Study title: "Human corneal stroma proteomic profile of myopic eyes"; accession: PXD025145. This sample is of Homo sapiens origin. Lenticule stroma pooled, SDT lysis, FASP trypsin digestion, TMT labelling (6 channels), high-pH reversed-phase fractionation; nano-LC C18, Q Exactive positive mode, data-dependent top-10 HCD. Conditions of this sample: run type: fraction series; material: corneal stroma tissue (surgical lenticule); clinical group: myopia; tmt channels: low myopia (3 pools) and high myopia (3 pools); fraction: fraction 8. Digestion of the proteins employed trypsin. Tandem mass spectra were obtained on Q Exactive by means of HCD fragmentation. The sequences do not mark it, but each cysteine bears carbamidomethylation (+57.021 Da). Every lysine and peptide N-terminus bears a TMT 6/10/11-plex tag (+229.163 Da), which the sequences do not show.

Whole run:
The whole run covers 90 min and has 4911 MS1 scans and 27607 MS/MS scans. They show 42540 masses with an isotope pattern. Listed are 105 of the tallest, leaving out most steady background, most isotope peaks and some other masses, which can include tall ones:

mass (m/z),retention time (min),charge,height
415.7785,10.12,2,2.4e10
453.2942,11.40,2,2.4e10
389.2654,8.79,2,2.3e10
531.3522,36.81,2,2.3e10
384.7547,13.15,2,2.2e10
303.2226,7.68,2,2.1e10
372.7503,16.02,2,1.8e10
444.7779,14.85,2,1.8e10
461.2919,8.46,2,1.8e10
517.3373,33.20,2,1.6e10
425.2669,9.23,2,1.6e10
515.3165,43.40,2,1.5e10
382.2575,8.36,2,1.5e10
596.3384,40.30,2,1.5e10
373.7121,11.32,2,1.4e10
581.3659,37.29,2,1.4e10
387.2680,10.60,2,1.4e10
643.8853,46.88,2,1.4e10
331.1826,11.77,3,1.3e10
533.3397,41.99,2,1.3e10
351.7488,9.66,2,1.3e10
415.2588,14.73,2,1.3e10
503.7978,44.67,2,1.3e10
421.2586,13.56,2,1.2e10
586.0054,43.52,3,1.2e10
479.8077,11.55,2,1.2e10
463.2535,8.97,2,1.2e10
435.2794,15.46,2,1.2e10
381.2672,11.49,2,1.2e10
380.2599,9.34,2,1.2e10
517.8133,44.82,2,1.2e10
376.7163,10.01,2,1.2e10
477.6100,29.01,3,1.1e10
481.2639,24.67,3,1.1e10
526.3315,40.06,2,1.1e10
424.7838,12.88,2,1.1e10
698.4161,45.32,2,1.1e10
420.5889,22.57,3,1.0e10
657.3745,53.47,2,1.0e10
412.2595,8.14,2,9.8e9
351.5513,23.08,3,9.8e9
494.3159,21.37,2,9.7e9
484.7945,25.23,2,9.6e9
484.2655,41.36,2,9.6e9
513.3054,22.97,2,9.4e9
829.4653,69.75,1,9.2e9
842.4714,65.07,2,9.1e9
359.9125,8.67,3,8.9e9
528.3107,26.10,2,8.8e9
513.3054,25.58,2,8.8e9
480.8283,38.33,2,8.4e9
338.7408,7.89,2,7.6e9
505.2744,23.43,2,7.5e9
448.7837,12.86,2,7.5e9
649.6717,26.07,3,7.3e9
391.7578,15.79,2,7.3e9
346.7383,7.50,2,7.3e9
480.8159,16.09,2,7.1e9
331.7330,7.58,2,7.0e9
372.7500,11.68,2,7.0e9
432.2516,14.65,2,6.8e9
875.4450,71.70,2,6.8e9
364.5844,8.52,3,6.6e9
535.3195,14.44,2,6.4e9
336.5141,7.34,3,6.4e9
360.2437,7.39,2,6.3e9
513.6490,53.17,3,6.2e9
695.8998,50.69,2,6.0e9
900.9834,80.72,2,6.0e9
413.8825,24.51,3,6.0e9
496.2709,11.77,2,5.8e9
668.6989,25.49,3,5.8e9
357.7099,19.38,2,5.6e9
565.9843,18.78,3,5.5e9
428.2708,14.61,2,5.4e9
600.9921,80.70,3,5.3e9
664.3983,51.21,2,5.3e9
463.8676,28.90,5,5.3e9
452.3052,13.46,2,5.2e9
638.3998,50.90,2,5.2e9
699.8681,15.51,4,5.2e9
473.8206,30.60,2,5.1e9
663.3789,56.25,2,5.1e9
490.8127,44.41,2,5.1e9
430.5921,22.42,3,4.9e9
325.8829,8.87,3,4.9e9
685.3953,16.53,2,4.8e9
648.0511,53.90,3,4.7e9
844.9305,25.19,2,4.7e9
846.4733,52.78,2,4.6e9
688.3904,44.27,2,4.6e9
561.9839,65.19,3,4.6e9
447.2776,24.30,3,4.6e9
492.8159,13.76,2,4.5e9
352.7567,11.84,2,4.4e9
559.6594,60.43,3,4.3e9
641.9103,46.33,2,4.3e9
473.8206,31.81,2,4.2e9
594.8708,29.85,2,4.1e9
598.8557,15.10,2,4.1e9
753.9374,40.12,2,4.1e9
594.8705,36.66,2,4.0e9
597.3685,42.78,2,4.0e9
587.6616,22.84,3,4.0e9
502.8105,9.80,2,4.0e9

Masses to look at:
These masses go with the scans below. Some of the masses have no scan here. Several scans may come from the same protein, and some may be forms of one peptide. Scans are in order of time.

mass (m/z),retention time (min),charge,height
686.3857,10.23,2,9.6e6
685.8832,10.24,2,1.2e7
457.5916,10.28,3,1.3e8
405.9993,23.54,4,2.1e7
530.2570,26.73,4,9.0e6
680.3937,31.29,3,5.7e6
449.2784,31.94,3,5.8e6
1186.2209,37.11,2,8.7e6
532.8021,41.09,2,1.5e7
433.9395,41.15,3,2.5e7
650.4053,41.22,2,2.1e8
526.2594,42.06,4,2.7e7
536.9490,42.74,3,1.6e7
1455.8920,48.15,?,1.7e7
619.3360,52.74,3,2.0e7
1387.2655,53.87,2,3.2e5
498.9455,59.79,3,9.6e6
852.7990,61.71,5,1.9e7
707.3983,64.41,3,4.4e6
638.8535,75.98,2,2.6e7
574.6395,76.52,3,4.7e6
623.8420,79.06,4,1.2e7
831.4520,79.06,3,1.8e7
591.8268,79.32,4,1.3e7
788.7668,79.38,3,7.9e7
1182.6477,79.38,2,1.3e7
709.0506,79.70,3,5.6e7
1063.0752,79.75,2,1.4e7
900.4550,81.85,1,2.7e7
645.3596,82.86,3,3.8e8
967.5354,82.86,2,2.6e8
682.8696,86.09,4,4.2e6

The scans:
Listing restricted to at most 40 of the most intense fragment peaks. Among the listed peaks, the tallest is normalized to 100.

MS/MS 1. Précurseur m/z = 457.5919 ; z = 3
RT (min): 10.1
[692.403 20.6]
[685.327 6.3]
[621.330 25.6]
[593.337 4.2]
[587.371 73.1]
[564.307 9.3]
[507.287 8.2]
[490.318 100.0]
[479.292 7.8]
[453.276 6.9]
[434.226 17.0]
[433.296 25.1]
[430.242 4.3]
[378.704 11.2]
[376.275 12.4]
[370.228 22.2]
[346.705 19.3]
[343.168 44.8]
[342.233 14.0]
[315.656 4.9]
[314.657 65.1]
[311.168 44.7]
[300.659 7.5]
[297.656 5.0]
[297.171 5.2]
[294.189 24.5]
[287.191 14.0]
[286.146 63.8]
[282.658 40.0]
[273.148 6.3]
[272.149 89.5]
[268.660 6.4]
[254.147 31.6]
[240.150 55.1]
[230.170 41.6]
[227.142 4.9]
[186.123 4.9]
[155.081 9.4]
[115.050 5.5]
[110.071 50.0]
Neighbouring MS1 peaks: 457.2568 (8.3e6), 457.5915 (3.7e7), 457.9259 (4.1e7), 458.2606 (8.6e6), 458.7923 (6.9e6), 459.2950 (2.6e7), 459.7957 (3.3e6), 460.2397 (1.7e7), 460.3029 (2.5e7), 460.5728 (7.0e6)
Interpretation: GM[+15.9949]HGGVPGGK
Probability: 0.99
Could also be: n/a
Protein: Extracellular glycoprotein lacritin (LACRT, Q9GZZ8)
Identified fragments: 376.275 [y1], 433.296 [y2], 490.318 [y3], 587.371 [y4], 294.189 [y4^2], 287.191 [b1], 434.226 [b2], 286.146 [b3^2], 314.657 [b4^2], 685.327 [b5], 343.168 [b5^2], 370.228 [b2-CH4SO], 507.287 [b3-CH4SO], 564.307 [b4-CH4SO], 621.330 [b5-CH4SO], 115.050 [int(GG)], 155.081 [int(PG)], 254.147 [int(GVP)], 311.168 [int(GGVP)], 110.071 [immonium H], 230.170 [intact tag]

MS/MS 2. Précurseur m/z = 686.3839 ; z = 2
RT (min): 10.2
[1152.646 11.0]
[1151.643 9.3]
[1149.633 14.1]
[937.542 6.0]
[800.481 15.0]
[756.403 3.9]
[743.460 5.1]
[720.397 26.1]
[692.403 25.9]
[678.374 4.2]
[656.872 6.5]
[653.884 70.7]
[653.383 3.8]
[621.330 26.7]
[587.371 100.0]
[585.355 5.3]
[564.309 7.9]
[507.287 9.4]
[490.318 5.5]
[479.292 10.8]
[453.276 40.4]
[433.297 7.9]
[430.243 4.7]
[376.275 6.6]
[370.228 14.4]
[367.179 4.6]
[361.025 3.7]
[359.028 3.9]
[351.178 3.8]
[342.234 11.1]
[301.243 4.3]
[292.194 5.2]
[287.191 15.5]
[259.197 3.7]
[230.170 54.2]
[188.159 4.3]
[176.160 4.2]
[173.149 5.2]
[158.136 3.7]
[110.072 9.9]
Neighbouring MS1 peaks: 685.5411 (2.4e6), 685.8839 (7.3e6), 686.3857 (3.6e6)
Interpretation: GM[+15.9949]HGGVPGGK picked at isotope +1
Probability: 0.98
Could also be: n/a
Protein: Extracellular glycoprotein lacritin (LACRT, Q9GZZ8)
Identified fragments: 376.275 [y1], 433.297 [y2], 490.318 [y3], 587.371 [y4], 743.460 [y6], 800.481 [y7], 937.542 [y8], 287.191 [b1], 370.228 [b2-CH4SO], 507.287 [b3-CH4SO], 564.309 [b4-CH4SO], 621.330 [b5-CH4SO], 720.397 [b6-CH4SO], 259.197 [a1], 653.884 [p-CH4SO^2], 351.178 [int(HGGV)], 110.072 [immonium H], 230.170 [intact tag]

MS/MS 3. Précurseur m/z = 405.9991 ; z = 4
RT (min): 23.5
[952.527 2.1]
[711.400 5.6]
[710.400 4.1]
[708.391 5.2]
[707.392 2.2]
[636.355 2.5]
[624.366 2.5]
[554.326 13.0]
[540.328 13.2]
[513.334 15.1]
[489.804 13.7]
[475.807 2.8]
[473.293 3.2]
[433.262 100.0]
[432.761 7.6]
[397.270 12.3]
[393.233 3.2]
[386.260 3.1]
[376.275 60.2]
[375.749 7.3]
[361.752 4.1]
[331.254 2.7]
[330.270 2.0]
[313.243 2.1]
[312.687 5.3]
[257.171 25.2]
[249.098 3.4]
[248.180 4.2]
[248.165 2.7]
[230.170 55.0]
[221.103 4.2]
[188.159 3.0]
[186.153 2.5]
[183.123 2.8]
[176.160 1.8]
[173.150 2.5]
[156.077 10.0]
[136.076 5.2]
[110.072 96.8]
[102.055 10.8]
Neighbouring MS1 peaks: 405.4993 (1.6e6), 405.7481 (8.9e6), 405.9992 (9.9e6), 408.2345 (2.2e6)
Interpretation: YKDLEHK picked at isotope +1
Probability: 0.99
Could also be: n/a
Protein: Angiopoietin-related protein 2 (ANGPTL2, Q9UKU9)
Identified fragments: 376.275 [y1], 513.334 [y2], 257.171 [y2^2], 393.233 [b1], 375.749 [b2^2], 433.262 [b3^2], 489.804 [b4^2], 554.326 [b5^2], 624.366 [y3-H2O], 312.687 [y3-H2O^2], 473.293 [int(KD)], 102.055 [immonium E], 110.072 [immonium H], 136.076 [immonium Y], 230.170 [intact tag]

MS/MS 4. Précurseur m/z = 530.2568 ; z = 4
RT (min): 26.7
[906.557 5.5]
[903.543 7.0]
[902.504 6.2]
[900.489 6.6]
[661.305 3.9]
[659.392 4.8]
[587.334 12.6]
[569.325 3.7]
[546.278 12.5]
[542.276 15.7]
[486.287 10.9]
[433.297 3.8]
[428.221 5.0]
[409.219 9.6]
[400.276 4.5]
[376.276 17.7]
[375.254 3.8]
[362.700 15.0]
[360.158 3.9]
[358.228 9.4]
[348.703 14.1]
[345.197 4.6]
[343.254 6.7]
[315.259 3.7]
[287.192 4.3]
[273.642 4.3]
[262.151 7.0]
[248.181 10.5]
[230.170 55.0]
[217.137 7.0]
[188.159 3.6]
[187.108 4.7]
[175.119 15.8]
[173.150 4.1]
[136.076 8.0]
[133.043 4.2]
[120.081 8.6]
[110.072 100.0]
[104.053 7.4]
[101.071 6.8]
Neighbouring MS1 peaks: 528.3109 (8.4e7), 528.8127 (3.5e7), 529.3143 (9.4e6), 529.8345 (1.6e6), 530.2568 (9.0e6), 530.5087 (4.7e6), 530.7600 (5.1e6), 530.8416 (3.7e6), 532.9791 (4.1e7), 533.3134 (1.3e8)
Interpretation: QQTHMLDVM[+15.9949]QDHFSR
Probability: 0.98
Could also be: n/a
Protein: Clusterin (CLU, P10909)
Identified fragments: 175.119 [y1], 262.151 [y2], 409.219 [y3], 546.278 [y4], 273.642 [y4^2], 661.305 [y5], 358.228 [b1], 486.287 [b2], 587.334 [b3], 362.700 [b4^2], 428.221 [b5^2], 542.276 [b7^2], 569.325 [b3-H2O], 360.158 [int(MLD)], 101.071 [immonium Q], 104.053 [immonium M], 110.072 [immonium H], 120.081 [immonium F], 230.170 [intact tag]

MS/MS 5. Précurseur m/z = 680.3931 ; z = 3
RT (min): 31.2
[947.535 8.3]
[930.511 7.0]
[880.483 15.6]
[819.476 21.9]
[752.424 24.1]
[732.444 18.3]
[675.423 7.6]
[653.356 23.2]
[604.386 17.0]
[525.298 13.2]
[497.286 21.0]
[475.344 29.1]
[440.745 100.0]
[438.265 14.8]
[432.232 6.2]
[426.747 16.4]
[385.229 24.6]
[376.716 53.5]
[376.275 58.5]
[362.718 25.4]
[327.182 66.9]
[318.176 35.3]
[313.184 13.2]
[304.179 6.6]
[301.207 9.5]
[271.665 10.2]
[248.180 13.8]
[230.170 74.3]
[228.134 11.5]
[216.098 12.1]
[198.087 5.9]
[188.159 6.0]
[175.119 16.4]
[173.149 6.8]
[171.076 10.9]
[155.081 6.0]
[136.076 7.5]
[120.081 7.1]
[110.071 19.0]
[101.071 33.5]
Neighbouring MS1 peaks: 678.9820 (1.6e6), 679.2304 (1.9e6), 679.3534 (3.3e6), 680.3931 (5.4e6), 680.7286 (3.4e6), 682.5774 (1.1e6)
Interpretation: AHSQVQLVQSGAEVK
Probability: 0.99
Could also be: n/a
Protein: Immunoglobulin heavy variable 1-3 (IGHV1-3, A0A0C4DH29) (or a close relative)
Identified fragments: 376.275 [y1], 475.344 [y2], 604.386 [y3], 675.423 [y4], 732.444 [y5], 819.476 [y6], 947.535 [y7], 301.207 [b1], 438.265 [b2], 525.298 [b3], 653.356 [b4], 327.182 [b4^2], 752.424 [b5], 376.716 [b5^2], 880.483 [b6], 440.745 [b6^2], 497.286 [b7^2], 930.511 [y7-NH3], 318.176 [b4-H2O^2], 432.232 [b6-NH3^2], 198.087 [int(SQ-H2O)], 216.098 [int(SQ)], 228.134 [int(QV)], 101.071 [immonium Q], 110.071 [immonium H], 230.170 [intact tag]

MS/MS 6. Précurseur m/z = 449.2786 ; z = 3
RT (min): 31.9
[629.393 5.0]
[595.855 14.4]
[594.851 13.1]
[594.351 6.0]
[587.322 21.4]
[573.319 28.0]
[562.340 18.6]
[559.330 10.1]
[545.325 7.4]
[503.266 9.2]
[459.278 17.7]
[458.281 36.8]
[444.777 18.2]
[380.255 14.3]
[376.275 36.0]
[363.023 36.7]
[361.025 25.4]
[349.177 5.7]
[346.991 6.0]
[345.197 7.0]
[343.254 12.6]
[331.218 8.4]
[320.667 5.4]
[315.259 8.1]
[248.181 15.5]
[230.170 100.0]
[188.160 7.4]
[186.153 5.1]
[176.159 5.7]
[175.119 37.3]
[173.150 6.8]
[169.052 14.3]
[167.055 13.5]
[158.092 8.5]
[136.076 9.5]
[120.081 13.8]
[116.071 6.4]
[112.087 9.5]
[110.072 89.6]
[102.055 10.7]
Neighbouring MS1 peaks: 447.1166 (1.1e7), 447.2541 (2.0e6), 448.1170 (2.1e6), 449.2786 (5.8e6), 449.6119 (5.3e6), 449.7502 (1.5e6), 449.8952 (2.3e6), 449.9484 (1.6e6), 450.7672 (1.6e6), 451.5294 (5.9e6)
Interpretation: LDELNKR
Probability: 0.60
Could also be: n/a
Protein: Autotaxin (ENPP2, Q13822), if the peptide is right
Identified fragments: 175.119 [y1], 380.255 [y4^2], 444.777 [y5^2], 343.254 [b1], 458.281 [b2], 587.322 [b3], 158.092 [y1-NH3], 629.393 [y3-NH3], 315.259 [a1], 559.330 [a3], 102.055 [immonium E], 112.087 [immonium R-NH3], 230.170 [intact tag]

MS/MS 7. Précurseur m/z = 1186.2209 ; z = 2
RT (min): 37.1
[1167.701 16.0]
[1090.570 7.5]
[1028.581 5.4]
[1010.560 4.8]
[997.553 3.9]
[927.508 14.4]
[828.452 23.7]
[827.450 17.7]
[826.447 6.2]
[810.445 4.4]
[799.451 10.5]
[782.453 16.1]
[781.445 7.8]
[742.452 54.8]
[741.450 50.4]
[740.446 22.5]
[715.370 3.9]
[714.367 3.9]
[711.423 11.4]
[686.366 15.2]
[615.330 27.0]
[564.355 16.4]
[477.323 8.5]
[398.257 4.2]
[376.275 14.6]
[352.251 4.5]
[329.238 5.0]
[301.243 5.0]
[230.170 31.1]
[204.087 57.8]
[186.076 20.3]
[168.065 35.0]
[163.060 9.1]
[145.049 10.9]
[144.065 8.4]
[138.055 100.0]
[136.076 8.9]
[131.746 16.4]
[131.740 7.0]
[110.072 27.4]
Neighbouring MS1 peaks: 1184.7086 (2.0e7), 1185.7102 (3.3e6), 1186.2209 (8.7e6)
Interpretation: not identified

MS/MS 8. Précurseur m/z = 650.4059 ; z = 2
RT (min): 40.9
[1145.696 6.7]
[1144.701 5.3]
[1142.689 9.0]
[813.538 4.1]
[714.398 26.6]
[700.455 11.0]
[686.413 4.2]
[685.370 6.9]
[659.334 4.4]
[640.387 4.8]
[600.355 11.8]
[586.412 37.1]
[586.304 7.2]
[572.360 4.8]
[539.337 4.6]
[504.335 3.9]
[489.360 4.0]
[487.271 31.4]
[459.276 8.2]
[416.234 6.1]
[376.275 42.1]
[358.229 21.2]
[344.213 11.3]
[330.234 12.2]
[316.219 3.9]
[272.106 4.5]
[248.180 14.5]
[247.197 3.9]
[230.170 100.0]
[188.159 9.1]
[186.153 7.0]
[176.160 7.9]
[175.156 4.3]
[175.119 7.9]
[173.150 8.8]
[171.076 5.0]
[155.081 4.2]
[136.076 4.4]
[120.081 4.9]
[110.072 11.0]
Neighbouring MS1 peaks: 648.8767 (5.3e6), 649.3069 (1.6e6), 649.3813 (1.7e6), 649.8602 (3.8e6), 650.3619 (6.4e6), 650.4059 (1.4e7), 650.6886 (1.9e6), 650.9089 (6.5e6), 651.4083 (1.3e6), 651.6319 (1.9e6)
Interpretation: QELNPLK
Probability: 0.99
Could also be: n/a
Protein: Extracellular glycoprotein lacritin (LACRT, Q9GZZ8)
Identified fragments: 376.275 [y1], 489.360 [y2], 586.412 [y3], 700.455 [y4], 813.538 [y5], 358.229 [b1], 487.271 [b2], 600.355 [b3], 714.398 [b4], 330.234 [a1], 459.276 [a2], 572.360 [a3], 230.170 [intact tag]

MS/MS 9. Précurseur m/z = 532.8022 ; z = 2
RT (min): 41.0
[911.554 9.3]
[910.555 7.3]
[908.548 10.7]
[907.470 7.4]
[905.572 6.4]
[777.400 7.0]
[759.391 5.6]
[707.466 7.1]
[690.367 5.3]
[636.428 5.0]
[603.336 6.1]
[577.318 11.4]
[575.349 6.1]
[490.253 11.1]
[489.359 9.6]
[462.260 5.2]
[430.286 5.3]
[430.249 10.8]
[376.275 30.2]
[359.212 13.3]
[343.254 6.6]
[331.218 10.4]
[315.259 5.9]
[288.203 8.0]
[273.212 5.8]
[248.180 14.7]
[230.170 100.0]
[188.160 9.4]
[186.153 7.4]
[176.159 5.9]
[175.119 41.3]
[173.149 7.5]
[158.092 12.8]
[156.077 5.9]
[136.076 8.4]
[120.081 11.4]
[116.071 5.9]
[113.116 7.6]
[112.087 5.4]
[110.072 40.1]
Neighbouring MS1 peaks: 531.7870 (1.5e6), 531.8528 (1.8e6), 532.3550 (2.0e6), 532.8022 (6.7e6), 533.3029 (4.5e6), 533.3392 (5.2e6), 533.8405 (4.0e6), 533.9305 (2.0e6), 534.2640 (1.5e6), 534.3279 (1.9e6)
Interpretation: MELSSLR
Probability: 0.98
Could also be: n/a
Protein: Immunoglobulin heavy variable 1-3 (IGHV1-3, A0A0C4DH29) (or a close relative)
Identified fragments: 175.119 [y1], 288.203 [y2], 575.349 [y5], 490.253 [b2], 603.336 [b3], 690.367 [b4], 777.400 [b5], 158.092 [y1-NH3], 759.391 [b5-H2O], 112.087 [immonium R-NH3], 230.170 [intact tag]

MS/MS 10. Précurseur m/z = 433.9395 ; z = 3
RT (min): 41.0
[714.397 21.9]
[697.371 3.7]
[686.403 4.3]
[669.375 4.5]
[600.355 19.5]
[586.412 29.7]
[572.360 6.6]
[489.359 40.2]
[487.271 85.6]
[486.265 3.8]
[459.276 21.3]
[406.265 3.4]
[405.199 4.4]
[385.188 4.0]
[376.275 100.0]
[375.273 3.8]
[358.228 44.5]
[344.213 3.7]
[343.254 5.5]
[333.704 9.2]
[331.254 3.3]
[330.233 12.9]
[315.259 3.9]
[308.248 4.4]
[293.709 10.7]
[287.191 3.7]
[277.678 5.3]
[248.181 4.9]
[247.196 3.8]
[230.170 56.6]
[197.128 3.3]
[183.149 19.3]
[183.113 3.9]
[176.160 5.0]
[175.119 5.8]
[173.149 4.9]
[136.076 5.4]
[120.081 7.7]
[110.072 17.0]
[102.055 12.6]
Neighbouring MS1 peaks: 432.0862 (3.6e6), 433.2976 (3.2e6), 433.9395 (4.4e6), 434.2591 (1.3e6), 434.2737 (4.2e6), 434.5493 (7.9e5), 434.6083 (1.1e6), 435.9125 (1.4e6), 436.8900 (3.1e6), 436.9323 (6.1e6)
Same neutral mass as scan 8, in a different charge state and at about the same time. Recurring here: that scan's b1, b2, b3, b4, y1, y2 and y3.
Interpretation: QELNPLK
Probability: 0.99
Could also be: n/a
Protein: Extracellular glycoprotein lacritin (LACRT, Q9GZZ8)
Identified fragments: 376.275 [y1], 489.359 [y2], 586.412 [y3], 293.709 [y3^2], 358.228 [b1], 487.271 [b2], 600.355 [b3], 714.397 [b4], 697.371 [b4-NH3], 330.233 [a1], 459.276 [a2], 572.360 [a3], 686.403 [a4], 102.055 [immonium E], 230.170 [intact tag]

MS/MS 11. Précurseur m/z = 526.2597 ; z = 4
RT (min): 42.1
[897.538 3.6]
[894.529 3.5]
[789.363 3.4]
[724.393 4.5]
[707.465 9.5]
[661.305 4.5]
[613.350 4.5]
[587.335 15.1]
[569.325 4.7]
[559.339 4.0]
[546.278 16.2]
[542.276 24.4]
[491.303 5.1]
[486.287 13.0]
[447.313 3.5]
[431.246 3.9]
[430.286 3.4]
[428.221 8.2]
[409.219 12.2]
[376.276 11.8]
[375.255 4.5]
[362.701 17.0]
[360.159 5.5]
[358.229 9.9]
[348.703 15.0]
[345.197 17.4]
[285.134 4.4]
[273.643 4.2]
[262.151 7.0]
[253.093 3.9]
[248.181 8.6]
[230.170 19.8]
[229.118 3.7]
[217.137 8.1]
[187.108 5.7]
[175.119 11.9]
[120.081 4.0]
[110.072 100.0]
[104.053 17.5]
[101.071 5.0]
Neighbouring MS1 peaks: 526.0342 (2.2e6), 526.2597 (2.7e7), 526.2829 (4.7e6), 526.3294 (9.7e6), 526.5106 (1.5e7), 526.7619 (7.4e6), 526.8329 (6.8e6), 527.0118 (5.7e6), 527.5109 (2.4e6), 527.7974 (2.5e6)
Against scan 4, the neutral mass is about 15.99 Da lighter. The peaks in common include scan 4's b5^2, b7^2, y1, y2, y3, y4, y4^2 and y5.
Interpretation: QQTHMLDVMQDHFSR
Probability: 0.99
Could also be: n/a
Protein: Clusterin (CLU, P10909)
Identified fragments: 175.119 [y1], 262.151 [y2], 409.219 [y3], 546.278 [y4], 273.643 [y4^2], 661.305 [y5], 789.363 [y6], 358.229 [b1], 486.287 [b2], 587.335 [b3], 724.393 [b4], 362.701 [b4^2], 428.221 [b5^2], 542.276 [b7^2], 569.325 [b3-H2O], 559.339 [a3], 229.118 [int(LD)], 253.093 [int(DH)], 285.134 [int(HF)], 360.159 [int(MLD)], 101.071 [immonium Q], 104.053 [immonium M], 110.072 [immonium H], 120.081 [immonium F], 230.170 [intact tag]

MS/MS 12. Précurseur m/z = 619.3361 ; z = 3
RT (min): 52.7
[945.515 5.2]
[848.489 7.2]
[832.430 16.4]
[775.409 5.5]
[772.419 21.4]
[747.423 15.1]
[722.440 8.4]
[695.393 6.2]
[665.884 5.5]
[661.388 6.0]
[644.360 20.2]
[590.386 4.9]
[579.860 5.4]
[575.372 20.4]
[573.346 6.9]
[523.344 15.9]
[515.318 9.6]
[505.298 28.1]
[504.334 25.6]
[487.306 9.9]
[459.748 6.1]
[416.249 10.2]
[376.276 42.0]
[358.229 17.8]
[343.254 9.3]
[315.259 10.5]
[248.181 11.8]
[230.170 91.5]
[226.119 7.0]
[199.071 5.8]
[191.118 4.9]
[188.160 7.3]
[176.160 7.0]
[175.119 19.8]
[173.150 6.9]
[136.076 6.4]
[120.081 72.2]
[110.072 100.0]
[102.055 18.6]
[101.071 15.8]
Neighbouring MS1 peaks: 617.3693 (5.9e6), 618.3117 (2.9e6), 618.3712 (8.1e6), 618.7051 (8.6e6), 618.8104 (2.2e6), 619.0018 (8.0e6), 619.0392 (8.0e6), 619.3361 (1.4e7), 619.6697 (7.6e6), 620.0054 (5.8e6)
Interpretation: QFIENGSEFAQK
Probability: 0.99
Could also be: n/a
Protein: Extracellular glycoprotein lacritin (LACRT, Q9GZZ8)
Identified fragments: 376.276 [y1], 504.334 [y2], 575.372 [y3], 722.440 [y4], 358.229 [b1], 505.298 [b2], 747.423 [b4], 487.306 [y2-NH3], 590.386 [a3], 101.071 [immonium Q], 102.055 [immonium E], 120.081 [immonium F], 230.170 [intact tag]

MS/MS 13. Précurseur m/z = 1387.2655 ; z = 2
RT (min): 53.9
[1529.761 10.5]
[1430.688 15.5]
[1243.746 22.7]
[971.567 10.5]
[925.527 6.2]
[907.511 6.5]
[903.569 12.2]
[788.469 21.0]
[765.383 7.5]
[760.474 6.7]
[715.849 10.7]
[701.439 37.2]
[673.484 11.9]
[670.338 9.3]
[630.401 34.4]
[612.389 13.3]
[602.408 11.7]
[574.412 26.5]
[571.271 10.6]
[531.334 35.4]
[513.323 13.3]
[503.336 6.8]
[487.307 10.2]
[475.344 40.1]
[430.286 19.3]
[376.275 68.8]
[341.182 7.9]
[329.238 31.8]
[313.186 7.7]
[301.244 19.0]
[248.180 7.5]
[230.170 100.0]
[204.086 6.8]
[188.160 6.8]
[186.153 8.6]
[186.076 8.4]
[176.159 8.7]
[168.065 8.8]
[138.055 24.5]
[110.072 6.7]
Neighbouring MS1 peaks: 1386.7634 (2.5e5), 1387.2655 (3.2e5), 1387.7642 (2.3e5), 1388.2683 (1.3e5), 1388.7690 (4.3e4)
Interpretation: VTTVASHTSDSDVPSGVTEVVVK picked at isotope +1
Probability: 0.90
Could also be: n/a
Protein: Clusterin (CLU, P10909)
Identified fragments: 376.275 [y1], 475.344 [y2], 574.412 [y3], 673.484 [y4], 903.569 [y6], 1243.746 [y10], 329.238 [b1], 430.286 [b2], 531.334 [b3], 630.401 [b4], 701.439 [b5], 788.469 [b6], 925.527 [b7], 1430.688 [b12], 715.849 [b12^2], 1529.761 [b13], 765.383 [b13^2], 513.323 [b3-H2O], 612.389 [b4-H2O], 907.511 [b7-H2O], 301.244 [a1], 503.336 [a3], 602.408 [a4], 760.474 [a6], 341.182 [int(VPSG)], 571.271 [int(PSGVTE)], 110.072 [immonium H], 230.170 [intact tag]

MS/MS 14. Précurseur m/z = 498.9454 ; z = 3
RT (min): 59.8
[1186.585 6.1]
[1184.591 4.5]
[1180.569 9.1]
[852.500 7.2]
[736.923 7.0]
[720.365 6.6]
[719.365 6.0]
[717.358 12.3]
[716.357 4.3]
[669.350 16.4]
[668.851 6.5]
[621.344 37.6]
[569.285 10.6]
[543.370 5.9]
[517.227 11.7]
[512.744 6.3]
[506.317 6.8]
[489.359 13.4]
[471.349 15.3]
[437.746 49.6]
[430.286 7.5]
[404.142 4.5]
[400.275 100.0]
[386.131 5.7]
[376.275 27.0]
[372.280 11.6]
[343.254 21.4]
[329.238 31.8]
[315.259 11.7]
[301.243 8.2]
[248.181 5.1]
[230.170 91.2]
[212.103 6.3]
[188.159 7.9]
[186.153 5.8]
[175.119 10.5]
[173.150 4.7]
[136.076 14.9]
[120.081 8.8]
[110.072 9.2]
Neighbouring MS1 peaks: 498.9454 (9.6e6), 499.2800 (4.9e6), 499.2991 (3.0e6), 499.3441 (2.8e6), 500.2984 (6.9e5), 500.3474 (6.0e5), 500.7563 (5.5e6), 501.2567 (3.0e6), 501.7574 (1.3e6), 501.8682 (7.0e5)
Interpretation: LYDAYELK plus a sodium ion in place of a proton (+21.982 Da), site not determined
Probability: 0.90
Could also be: n/a
Protein: Annexin A5 (ANXA5, P08758)
Identified fragments: 376.275 [y1], 489.359 [y2], 437.746 [y5^2], 343.254 [b1], 506.317 [b2], 621.344 [b3], 471.349 [y2-H2O], 315.259 [a1], 386.131 [int(AYE[+21.9819])], 136.076 [immonium Y], 230.170 [intact tag]

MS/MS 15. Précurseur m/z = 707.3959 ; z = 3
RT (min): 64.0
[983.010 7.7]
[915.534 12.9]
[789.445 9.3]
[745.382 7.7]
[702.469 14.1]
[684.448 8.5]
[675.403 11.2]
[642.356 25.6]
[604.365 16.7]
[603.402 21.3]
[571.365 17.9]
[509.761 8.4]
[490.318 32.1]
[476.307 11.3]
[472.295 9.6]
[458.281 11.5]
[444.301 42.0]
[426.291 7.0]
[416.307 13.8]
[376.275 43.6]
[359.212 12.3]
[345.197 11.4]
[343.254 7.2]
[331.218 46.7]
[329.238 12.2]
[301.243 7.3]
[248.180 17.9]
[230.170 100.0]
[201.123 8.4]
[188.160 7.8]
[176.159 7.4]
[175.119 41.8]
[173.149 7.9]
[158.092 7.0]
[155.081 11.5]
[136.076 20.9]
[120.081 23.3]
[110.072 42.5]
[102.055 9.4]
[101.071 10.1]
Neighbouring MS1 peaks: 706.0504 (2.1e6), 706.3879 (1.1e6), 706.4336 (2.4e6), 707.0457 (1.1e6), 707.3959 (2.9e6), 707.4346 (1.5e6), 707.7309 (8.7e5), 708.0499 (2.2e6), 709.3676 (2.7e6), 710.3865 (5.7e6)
Interpretation: VFQANNDATEVVLNK
Probability: 0.99
Could also be: n/a
Protein: Neuropilin-2 (NRP2, O60462)
Identified fragments: 376.275 [y1], 490.318 [y2], 603.402 [y3], 702.469 [y4], 329.238 [b1], 476.307 [b2], 604.365 [b3], 675.403 [b4], 789.445 [b5], 301.243 [a1], 101.071 [immonium Q], 102.055 [immonium E], 120.081 [immonium F], 230.170 [intact tag]

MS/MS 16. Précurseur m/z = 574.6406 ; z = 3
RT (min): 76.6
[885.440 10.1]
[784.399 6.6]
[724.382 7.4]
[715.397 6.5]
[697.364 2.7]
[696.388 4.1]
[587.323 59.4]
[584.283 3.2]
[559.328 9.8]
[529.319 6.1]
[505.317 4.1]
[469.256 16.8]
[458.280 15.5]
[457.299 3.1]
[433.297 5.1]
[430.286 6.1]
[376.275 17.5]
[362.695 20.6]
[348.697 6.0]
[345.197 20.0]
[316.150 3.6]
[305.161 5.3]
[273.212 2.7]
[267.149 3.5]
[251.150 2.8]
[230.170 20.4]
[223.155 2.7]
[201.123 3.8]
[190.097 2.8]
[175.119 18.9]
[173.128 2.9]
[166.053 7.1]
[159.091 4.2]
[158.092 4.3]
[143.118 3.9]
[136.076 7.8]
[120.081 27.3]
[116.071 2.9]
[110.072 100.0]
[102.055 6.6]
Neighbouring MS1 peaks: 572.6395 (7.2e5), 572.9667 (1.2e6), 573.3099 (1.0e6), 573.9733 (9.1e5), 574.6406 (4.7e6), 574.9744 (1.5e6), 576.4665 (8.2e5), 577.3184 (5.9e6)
Interpretation: DIEHLTSLDFFR
Probability: 0.99
Could also be: n/a
Protein: Autotaxin (ENPP2, Q13822)
Identified fragments: 175.119 [y1], 469.256 [y3], 584.283 [y4], 697.364 [y5], 784.399 [y6], 885.440 [y7], 345.197 [b1], 458.280 [b2], 587.323 [b3], 724.382 [b4], 362.695 [b4^2], 158.092 [y1-NH3], 305.161 [y2-NH3], 430.286 [a2], 559.328 [a3], 696.388 [a4], 173.128 [int(SL-CO)], 201.123 [int(SL)], 223.155 [int(HL-CO)], 251.150 [int(HL)], 316.150 [int(SLD)], 102.055 [immonium E], 110.072 [immonium H], 120.081 [immonium F], 230.170 [intact tag]

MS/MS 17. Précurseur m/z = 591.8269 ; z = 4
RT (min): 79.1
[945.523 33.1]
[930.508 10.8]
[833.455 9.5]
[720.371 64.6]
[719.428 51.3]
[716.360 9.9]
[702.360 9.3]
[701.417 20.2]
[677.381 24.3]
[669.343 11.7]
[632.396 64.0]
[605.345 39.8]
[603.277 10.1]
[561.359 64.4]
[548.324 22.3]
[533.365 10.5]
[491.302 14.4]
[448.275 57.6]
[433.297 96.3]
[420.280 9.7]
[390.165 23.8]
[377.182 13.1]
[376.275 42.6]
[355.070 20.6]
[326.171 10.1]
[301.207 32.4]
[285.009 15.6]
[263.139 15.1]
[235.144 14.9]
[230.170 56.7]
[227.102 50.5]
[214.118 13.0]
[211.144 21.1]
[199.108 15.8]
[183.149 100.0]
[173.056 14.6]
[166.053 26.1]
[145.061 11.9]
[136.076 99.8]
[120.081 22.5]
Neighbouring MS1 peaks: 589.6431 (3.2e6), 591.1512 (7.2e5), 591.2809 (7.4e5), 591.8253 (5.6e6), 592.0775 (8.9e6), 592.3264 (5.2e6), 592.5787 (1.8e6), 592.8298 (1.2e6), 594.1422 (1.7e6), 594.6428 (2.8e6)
Interpretation: AFLASPEYVNLPIN[+0.9840]GN[+0.9840]GK
Probability: 0.99
Could also be: n/a
Protein: Glutathione S-transferase P (GSTP1, P09211)
Identified fragments: 376.275 [y1], 433.297 [y2], 548.324 [y3], 605.345 [y4], 720.371 [y5], 833.455 [y6], 930.508 [y7], 301.207 [b1], 448.275 [b2], 561.359 [b3], 632.396 [b4], 719.428 [b5], 945.523 [b7], 701.417 [b5-H2O], 420.280 [a2], 533.365 [a3], 145.061 [int(N[+0.9840]G-CO)], 173.056 [int(N[+0.9840]G)], 183.149 [int(LP-CO)], 199.108 [int(PE-CO)], 211.144 [int(LP)], 214.118 [int(VN)], 227.102 [int(PE)], 235.144 [int(YV-CO)], 263.139 [int(YV)], 326.171 [int(PIN[+0.9840])], 377.182 [int(YVN)], 390.165 [int(PEY)], 603.277 [int(PEYVN)], 716.360 [int(PEYVNL)], 120.081 [immonium F], 136.076 [immonium Y], 230.170 [intact tag]

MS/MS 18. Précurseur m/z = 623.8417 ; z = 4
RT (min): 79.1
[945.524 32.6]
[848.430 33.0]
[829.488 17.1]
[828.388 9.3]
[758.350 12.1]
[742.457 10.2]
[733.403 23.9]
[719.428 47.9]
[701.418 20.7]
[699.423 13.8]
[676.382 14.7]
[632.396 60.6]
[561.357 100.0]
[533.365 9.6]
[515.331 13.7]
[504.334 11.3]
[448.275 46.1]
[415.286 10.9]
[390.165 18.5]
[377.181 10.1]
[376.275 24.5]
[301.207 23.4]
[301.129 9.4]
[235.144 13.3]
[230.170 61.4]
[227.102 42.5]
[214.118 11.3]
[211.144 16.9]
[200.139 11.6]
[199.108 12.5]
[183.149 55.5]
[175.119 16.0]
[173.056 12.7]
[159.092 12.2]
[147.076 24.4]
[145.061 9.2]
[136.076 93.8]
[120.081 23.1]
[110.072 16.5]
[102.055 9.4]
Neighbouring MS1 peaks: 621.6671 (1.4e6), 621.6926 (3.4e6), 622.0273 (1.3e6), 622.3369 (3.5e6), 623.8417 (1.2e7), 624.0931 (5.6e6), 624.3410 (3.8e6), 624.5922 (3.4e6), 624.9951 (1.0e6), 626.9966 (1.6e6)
Compared with scan 17, this peptide measures about 128.06 Da heavier. The peaks in common include that scan's b1, b2, b3, b4, b5 and b7. Shifted by that mass: scan 17's y1 to 504.334 (y2 here), y3 to 676.382 (y4 here), y4 to 733.403 (y5 here), y5 to 848.430 (y6 here).
Interpretation: AFLASPEYVNLPIN[+0.9840]GN[+0.9840]GKQ
Probability: 0.95
Could also be: n/a
Protein: Glutathione S-transferase P (GSTP1, P09211)
Identified fragments: 147.076 [y1], 504.334 [y2], 676.382 [y4], 733.403 [y5], 848.430 [y6], 301.207 [b1], 448.275 [b2], 561.357 [b3], 632.396 [b4], 719.428 [b5], 945.524 [b7], 701.418 [b5-H2O], 533.365 [a3], 145.061 [int(N[+0.9840]G-CO)], 173.056 [int(N[+0.9840]G)], 183.149 [int(LP-CO)], 199.108 [int(PE-CO)], 211.144 [int(LP)], 214.118 [int(VN)], 227.102 [int(PE)], 377.181 [int(YVN)], 390.165 [int(PEY)], 415.286 [int(GK)], 102.055 [immonium E], 120.081 [immonium F], 136.076 [immonium Y], 230.170 [intact tag]

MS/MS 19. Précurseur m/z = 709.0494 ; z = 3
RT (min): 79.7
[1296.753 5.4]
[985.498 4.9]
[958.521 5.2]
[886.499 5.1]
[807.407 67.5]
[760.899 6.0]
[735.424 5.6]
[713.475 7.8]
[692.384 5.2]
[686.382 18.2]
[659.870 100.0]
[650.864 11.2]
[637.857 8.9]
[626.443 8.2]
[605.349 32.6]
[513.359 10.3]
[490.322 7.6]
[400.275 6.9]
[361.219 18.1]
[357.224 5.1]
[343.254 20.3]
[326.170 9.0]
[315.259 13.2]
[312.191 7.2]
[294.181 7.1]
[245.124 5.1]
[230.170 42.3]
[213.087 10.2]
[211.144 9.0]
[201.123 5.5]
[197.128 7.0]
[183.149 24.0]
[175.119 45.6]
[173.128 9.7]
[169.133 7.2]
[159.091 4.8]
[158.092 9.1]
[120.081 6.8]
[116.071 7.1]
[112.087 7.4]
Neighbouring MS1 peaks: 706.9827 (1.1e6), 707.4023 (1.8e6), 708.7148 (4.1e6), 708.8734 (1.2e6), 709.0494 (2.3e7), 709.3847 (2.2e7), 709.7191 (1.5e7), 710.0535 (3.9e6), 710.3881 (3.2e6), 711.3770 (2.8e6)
Interpretation: LFDSDPITVTVPVEVSR with a sodium ion in place of a proton (+21.982 Da) (unlocalised)
Probability: 0.90
Could also be: n/a
Protein: Clusterin (CLU, P10909)
Identified fragments: 175.119 [y1], 361.219 [y3], 686.382 [y6], 886.499 [y8], 1296.753 [y12], 760.899 [y14^2], 343.254 [b1], 490.322 [b2], 605.349 [b3], 692.384 [b4], 158.092 [y1-NH3], 245.124 [y2-NH3], 315.259 [a1], 294.181 [int(PIT-H2O)], 312.191 [int(PIT)], 326.170 [int(PVE)], 112.087 [immonium R-NH3], 120.081 [immonium F], 230.170 [intact tag]

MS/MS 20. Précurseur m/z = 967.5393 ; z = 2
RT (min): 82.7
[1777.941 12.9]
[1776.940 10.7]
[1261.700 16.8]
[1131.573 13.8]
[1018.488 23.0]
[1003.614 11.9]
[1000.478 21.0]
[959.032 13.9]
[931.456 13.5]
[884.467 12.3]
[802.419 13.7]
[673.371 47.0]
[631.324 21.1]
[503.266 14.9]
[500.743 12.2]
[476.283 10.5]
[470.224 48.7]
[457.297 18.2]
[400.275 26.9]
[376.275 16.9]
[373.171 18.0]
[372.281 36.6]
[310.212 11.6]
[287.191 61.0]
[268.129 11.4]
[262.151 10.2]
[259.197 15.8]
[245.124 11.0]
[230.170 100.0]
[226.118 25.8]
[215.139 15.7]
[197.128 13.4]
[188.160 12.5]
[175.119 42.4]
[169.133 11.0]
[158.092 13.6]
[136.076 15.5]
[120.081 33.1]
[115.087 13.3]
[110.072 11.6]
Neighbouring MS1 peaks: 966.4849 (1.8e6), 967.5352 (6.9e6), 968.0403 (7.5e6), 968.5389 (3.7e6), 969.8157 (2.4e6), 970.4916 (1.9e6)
Interpretation: GLGTDEESILTLLTSR
Probability: 0.99
Could also be: n/a
Protein: Annexin A5 (ANXA5, P08758)
Identified fragments: 175.119 [y1], 262.151 [y2], 476.283 [y4], 1003.614 [y9], 1261.700 [y11], 287.191 [b1], 400.275 [b2], 457.297 [b3], 673.371 [b5], 802.419 [b6], 931.456 [b7], 1018.488 [b8], 1131.573 [b9], 158.092 [y1-NH3], 245.124 [y2-NH3], 1000.478 [b8-H2O], 259.197 [a1], 372.281 [a2], 197.128 [int(LT-H2O)], 215.139 [int(LT)], 230.170 [intact tag]

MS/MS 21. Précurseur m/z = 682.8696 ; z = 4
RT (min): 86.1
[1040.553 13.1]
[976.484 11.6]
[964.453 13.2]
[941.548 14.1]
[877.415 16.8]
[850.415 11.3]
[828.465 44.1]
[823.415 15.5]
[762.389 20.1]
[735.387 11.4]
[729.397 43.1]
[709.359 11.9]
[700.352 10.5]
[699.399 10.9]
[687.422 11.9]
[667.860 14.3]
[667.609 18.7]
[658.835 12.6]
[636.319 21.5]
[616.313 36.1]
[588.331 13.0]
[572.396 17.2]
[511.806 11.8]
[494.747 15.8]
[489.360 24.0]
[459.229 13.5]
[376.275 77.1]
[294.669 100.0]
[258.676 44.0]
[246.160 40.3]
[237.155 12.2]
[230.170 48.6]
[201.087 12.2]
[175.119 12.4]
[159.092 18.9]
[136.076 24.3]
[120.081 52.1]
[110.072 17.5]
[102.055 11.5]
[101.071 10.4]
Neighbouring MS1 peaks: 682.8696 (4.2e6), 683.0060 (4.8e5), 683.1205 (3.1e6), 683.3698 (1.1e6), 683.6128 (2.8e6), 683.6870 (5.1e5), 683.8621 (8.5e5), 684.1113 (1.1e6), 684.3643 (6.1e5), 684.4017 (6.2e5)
Interpretation: ADGYVDNLAEAVDLLLQHADK
Probability: 0.85
Could also be: n/a
Protein: Phospholysine phosphohistidine inorganic pyrophosphate phosphatase (LHPP, Q9H008)
Identified fragments: 376.275 [y1], 699.399 [y4], 636.319 [b4], 735.387 [b5], 850.415 [b6], 964.453 [b7], 101.071 [immonium Q], 102.055 [immonium E], 110.072 [immonium H], 136.076 [immonium Y], 230.170 [intact tag]

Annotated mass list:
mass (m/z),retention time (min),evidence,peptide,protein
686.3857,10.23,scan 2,GM[+15.9949]HGGVPGGK picked at isotope +1,LACRT
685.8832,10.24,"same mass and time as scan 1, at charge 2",GM[+15.9949]HGGVPGGK,LACRT
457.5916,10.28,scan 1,GM[+15.9949]HGGVPGGK,LACRT
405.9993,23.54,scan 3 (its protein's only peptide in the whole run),YKDLEHK picked at isotope +1,ANGPTL2 (rests on one peptide)
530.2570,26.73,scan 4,QQTHMLDVM[+15.9949]QDHFSR,CLU
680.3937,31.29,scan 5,AHSQVQLVQSGAEVK,IGHV1-3 (or a close relative)
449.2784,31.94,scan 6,LDELNKR (uncertain),"ENPP2, if the peptide is right"
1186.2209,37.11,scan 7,unlabelled,-
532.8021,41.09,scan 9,MELSSLR,IGHV1-3 (or a close relative)
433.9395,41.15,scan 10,QELNPLK,LACRT
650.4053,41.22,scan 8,QELNPLK,LACRT
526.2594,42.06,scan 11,QQTHMLDVMQDHFSR,CLU
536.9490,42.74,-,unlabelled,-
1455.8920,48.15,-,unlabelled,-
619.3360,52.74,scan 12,QFIENGSEFAQK,LACRT
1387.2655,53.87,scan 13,VTTVASHTSDSDVPSGVTEVVVK picked at isotope +1,CLU
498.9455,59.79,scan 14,"LYDAYELK, carrying a sodium ion in place of a proton (+21.982 Da) at an undetermined site",ANXA5
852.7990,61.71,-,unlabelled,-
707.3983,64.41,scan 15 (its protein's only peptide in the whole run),VFQANNDATEVVLNK,NRP2 (rests on one peptide)
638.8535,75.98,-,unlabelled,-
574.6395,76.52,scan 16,DIEHLTSLDFFR,ENPP2
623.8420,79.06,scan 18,AFLASPEYVNLPIN[+0.9840]GN[+0.9840]GKQ,GSTP1
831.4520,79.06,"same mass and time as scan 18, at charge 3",AFLASPEYVNLPIN[+0.9840]GN[+0.9840]GKQ,GSTP1
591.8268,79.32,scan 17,AFLASPEYVNLPIN[+0.9840]GN[+0.9840]GK,GSTP1
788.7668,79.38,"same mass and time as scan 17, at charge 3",AFLASPEYVNLPIN[+0.9840]GN[+0.9840]GK,GSTP1
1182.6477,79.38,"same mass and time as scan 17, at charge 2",AFLASPEYVNLPIN[+0.9840]GN[+0.9840]GK,GSTP1
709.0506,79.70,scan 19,"LFDSDPITVTVPVEVSR and a sodium ion in place of a proton (+21.982 Da), position not fixed by the fragments",CLU
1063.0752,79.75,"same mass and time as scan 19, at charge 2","LFDSDPITVTVPVEVSR and a sodium ion in place of a proton (+21.982 Da), position not fixed by the fragments",CLU
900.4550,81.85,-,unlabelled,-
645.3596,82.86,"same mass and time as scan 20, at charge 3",GLGTDEESILTLLTSR,ANXA5
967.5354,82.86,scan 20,GLGTDEESILTLLTSR,ANXA5
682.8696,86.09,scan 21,ADGYVDNLAEAVDLLLQHADK,LHPP

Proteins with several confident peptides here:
- Scans 1, 2, 8, 10 and 12: 3 peptides of Extracellular glycoprotein lacritin (LACRT, Q9GZZ8). These scans cover residues 79-85 and 105-126 of its 138 residues.
- Scans 4, 11, 13 and 19: 3 peptides of Clusterin (CLU, P10909). These scans cover residues 168-182 and 386-425 of its 449 residues.
- Scans 5 and 9: 2 peptides of Immunoglobulin heavy variable 1-3 (IGHV1-3, A0A0C4DH29). These scans cover residues 17-31 and 100-106 of its 117 residues. Each could also come from a close relative.
- Scans 14 and 20: 2 peptides of Annexin A5 (ANXA5, P08758). These scans cover residues 30-45 and 90-97 of its 320 residues.
- Scans 17 and 18: 2 peptides of Glutathione S-transferase P (GSTP1, P09211). These scans cover residues 192-210 of its 210 residues.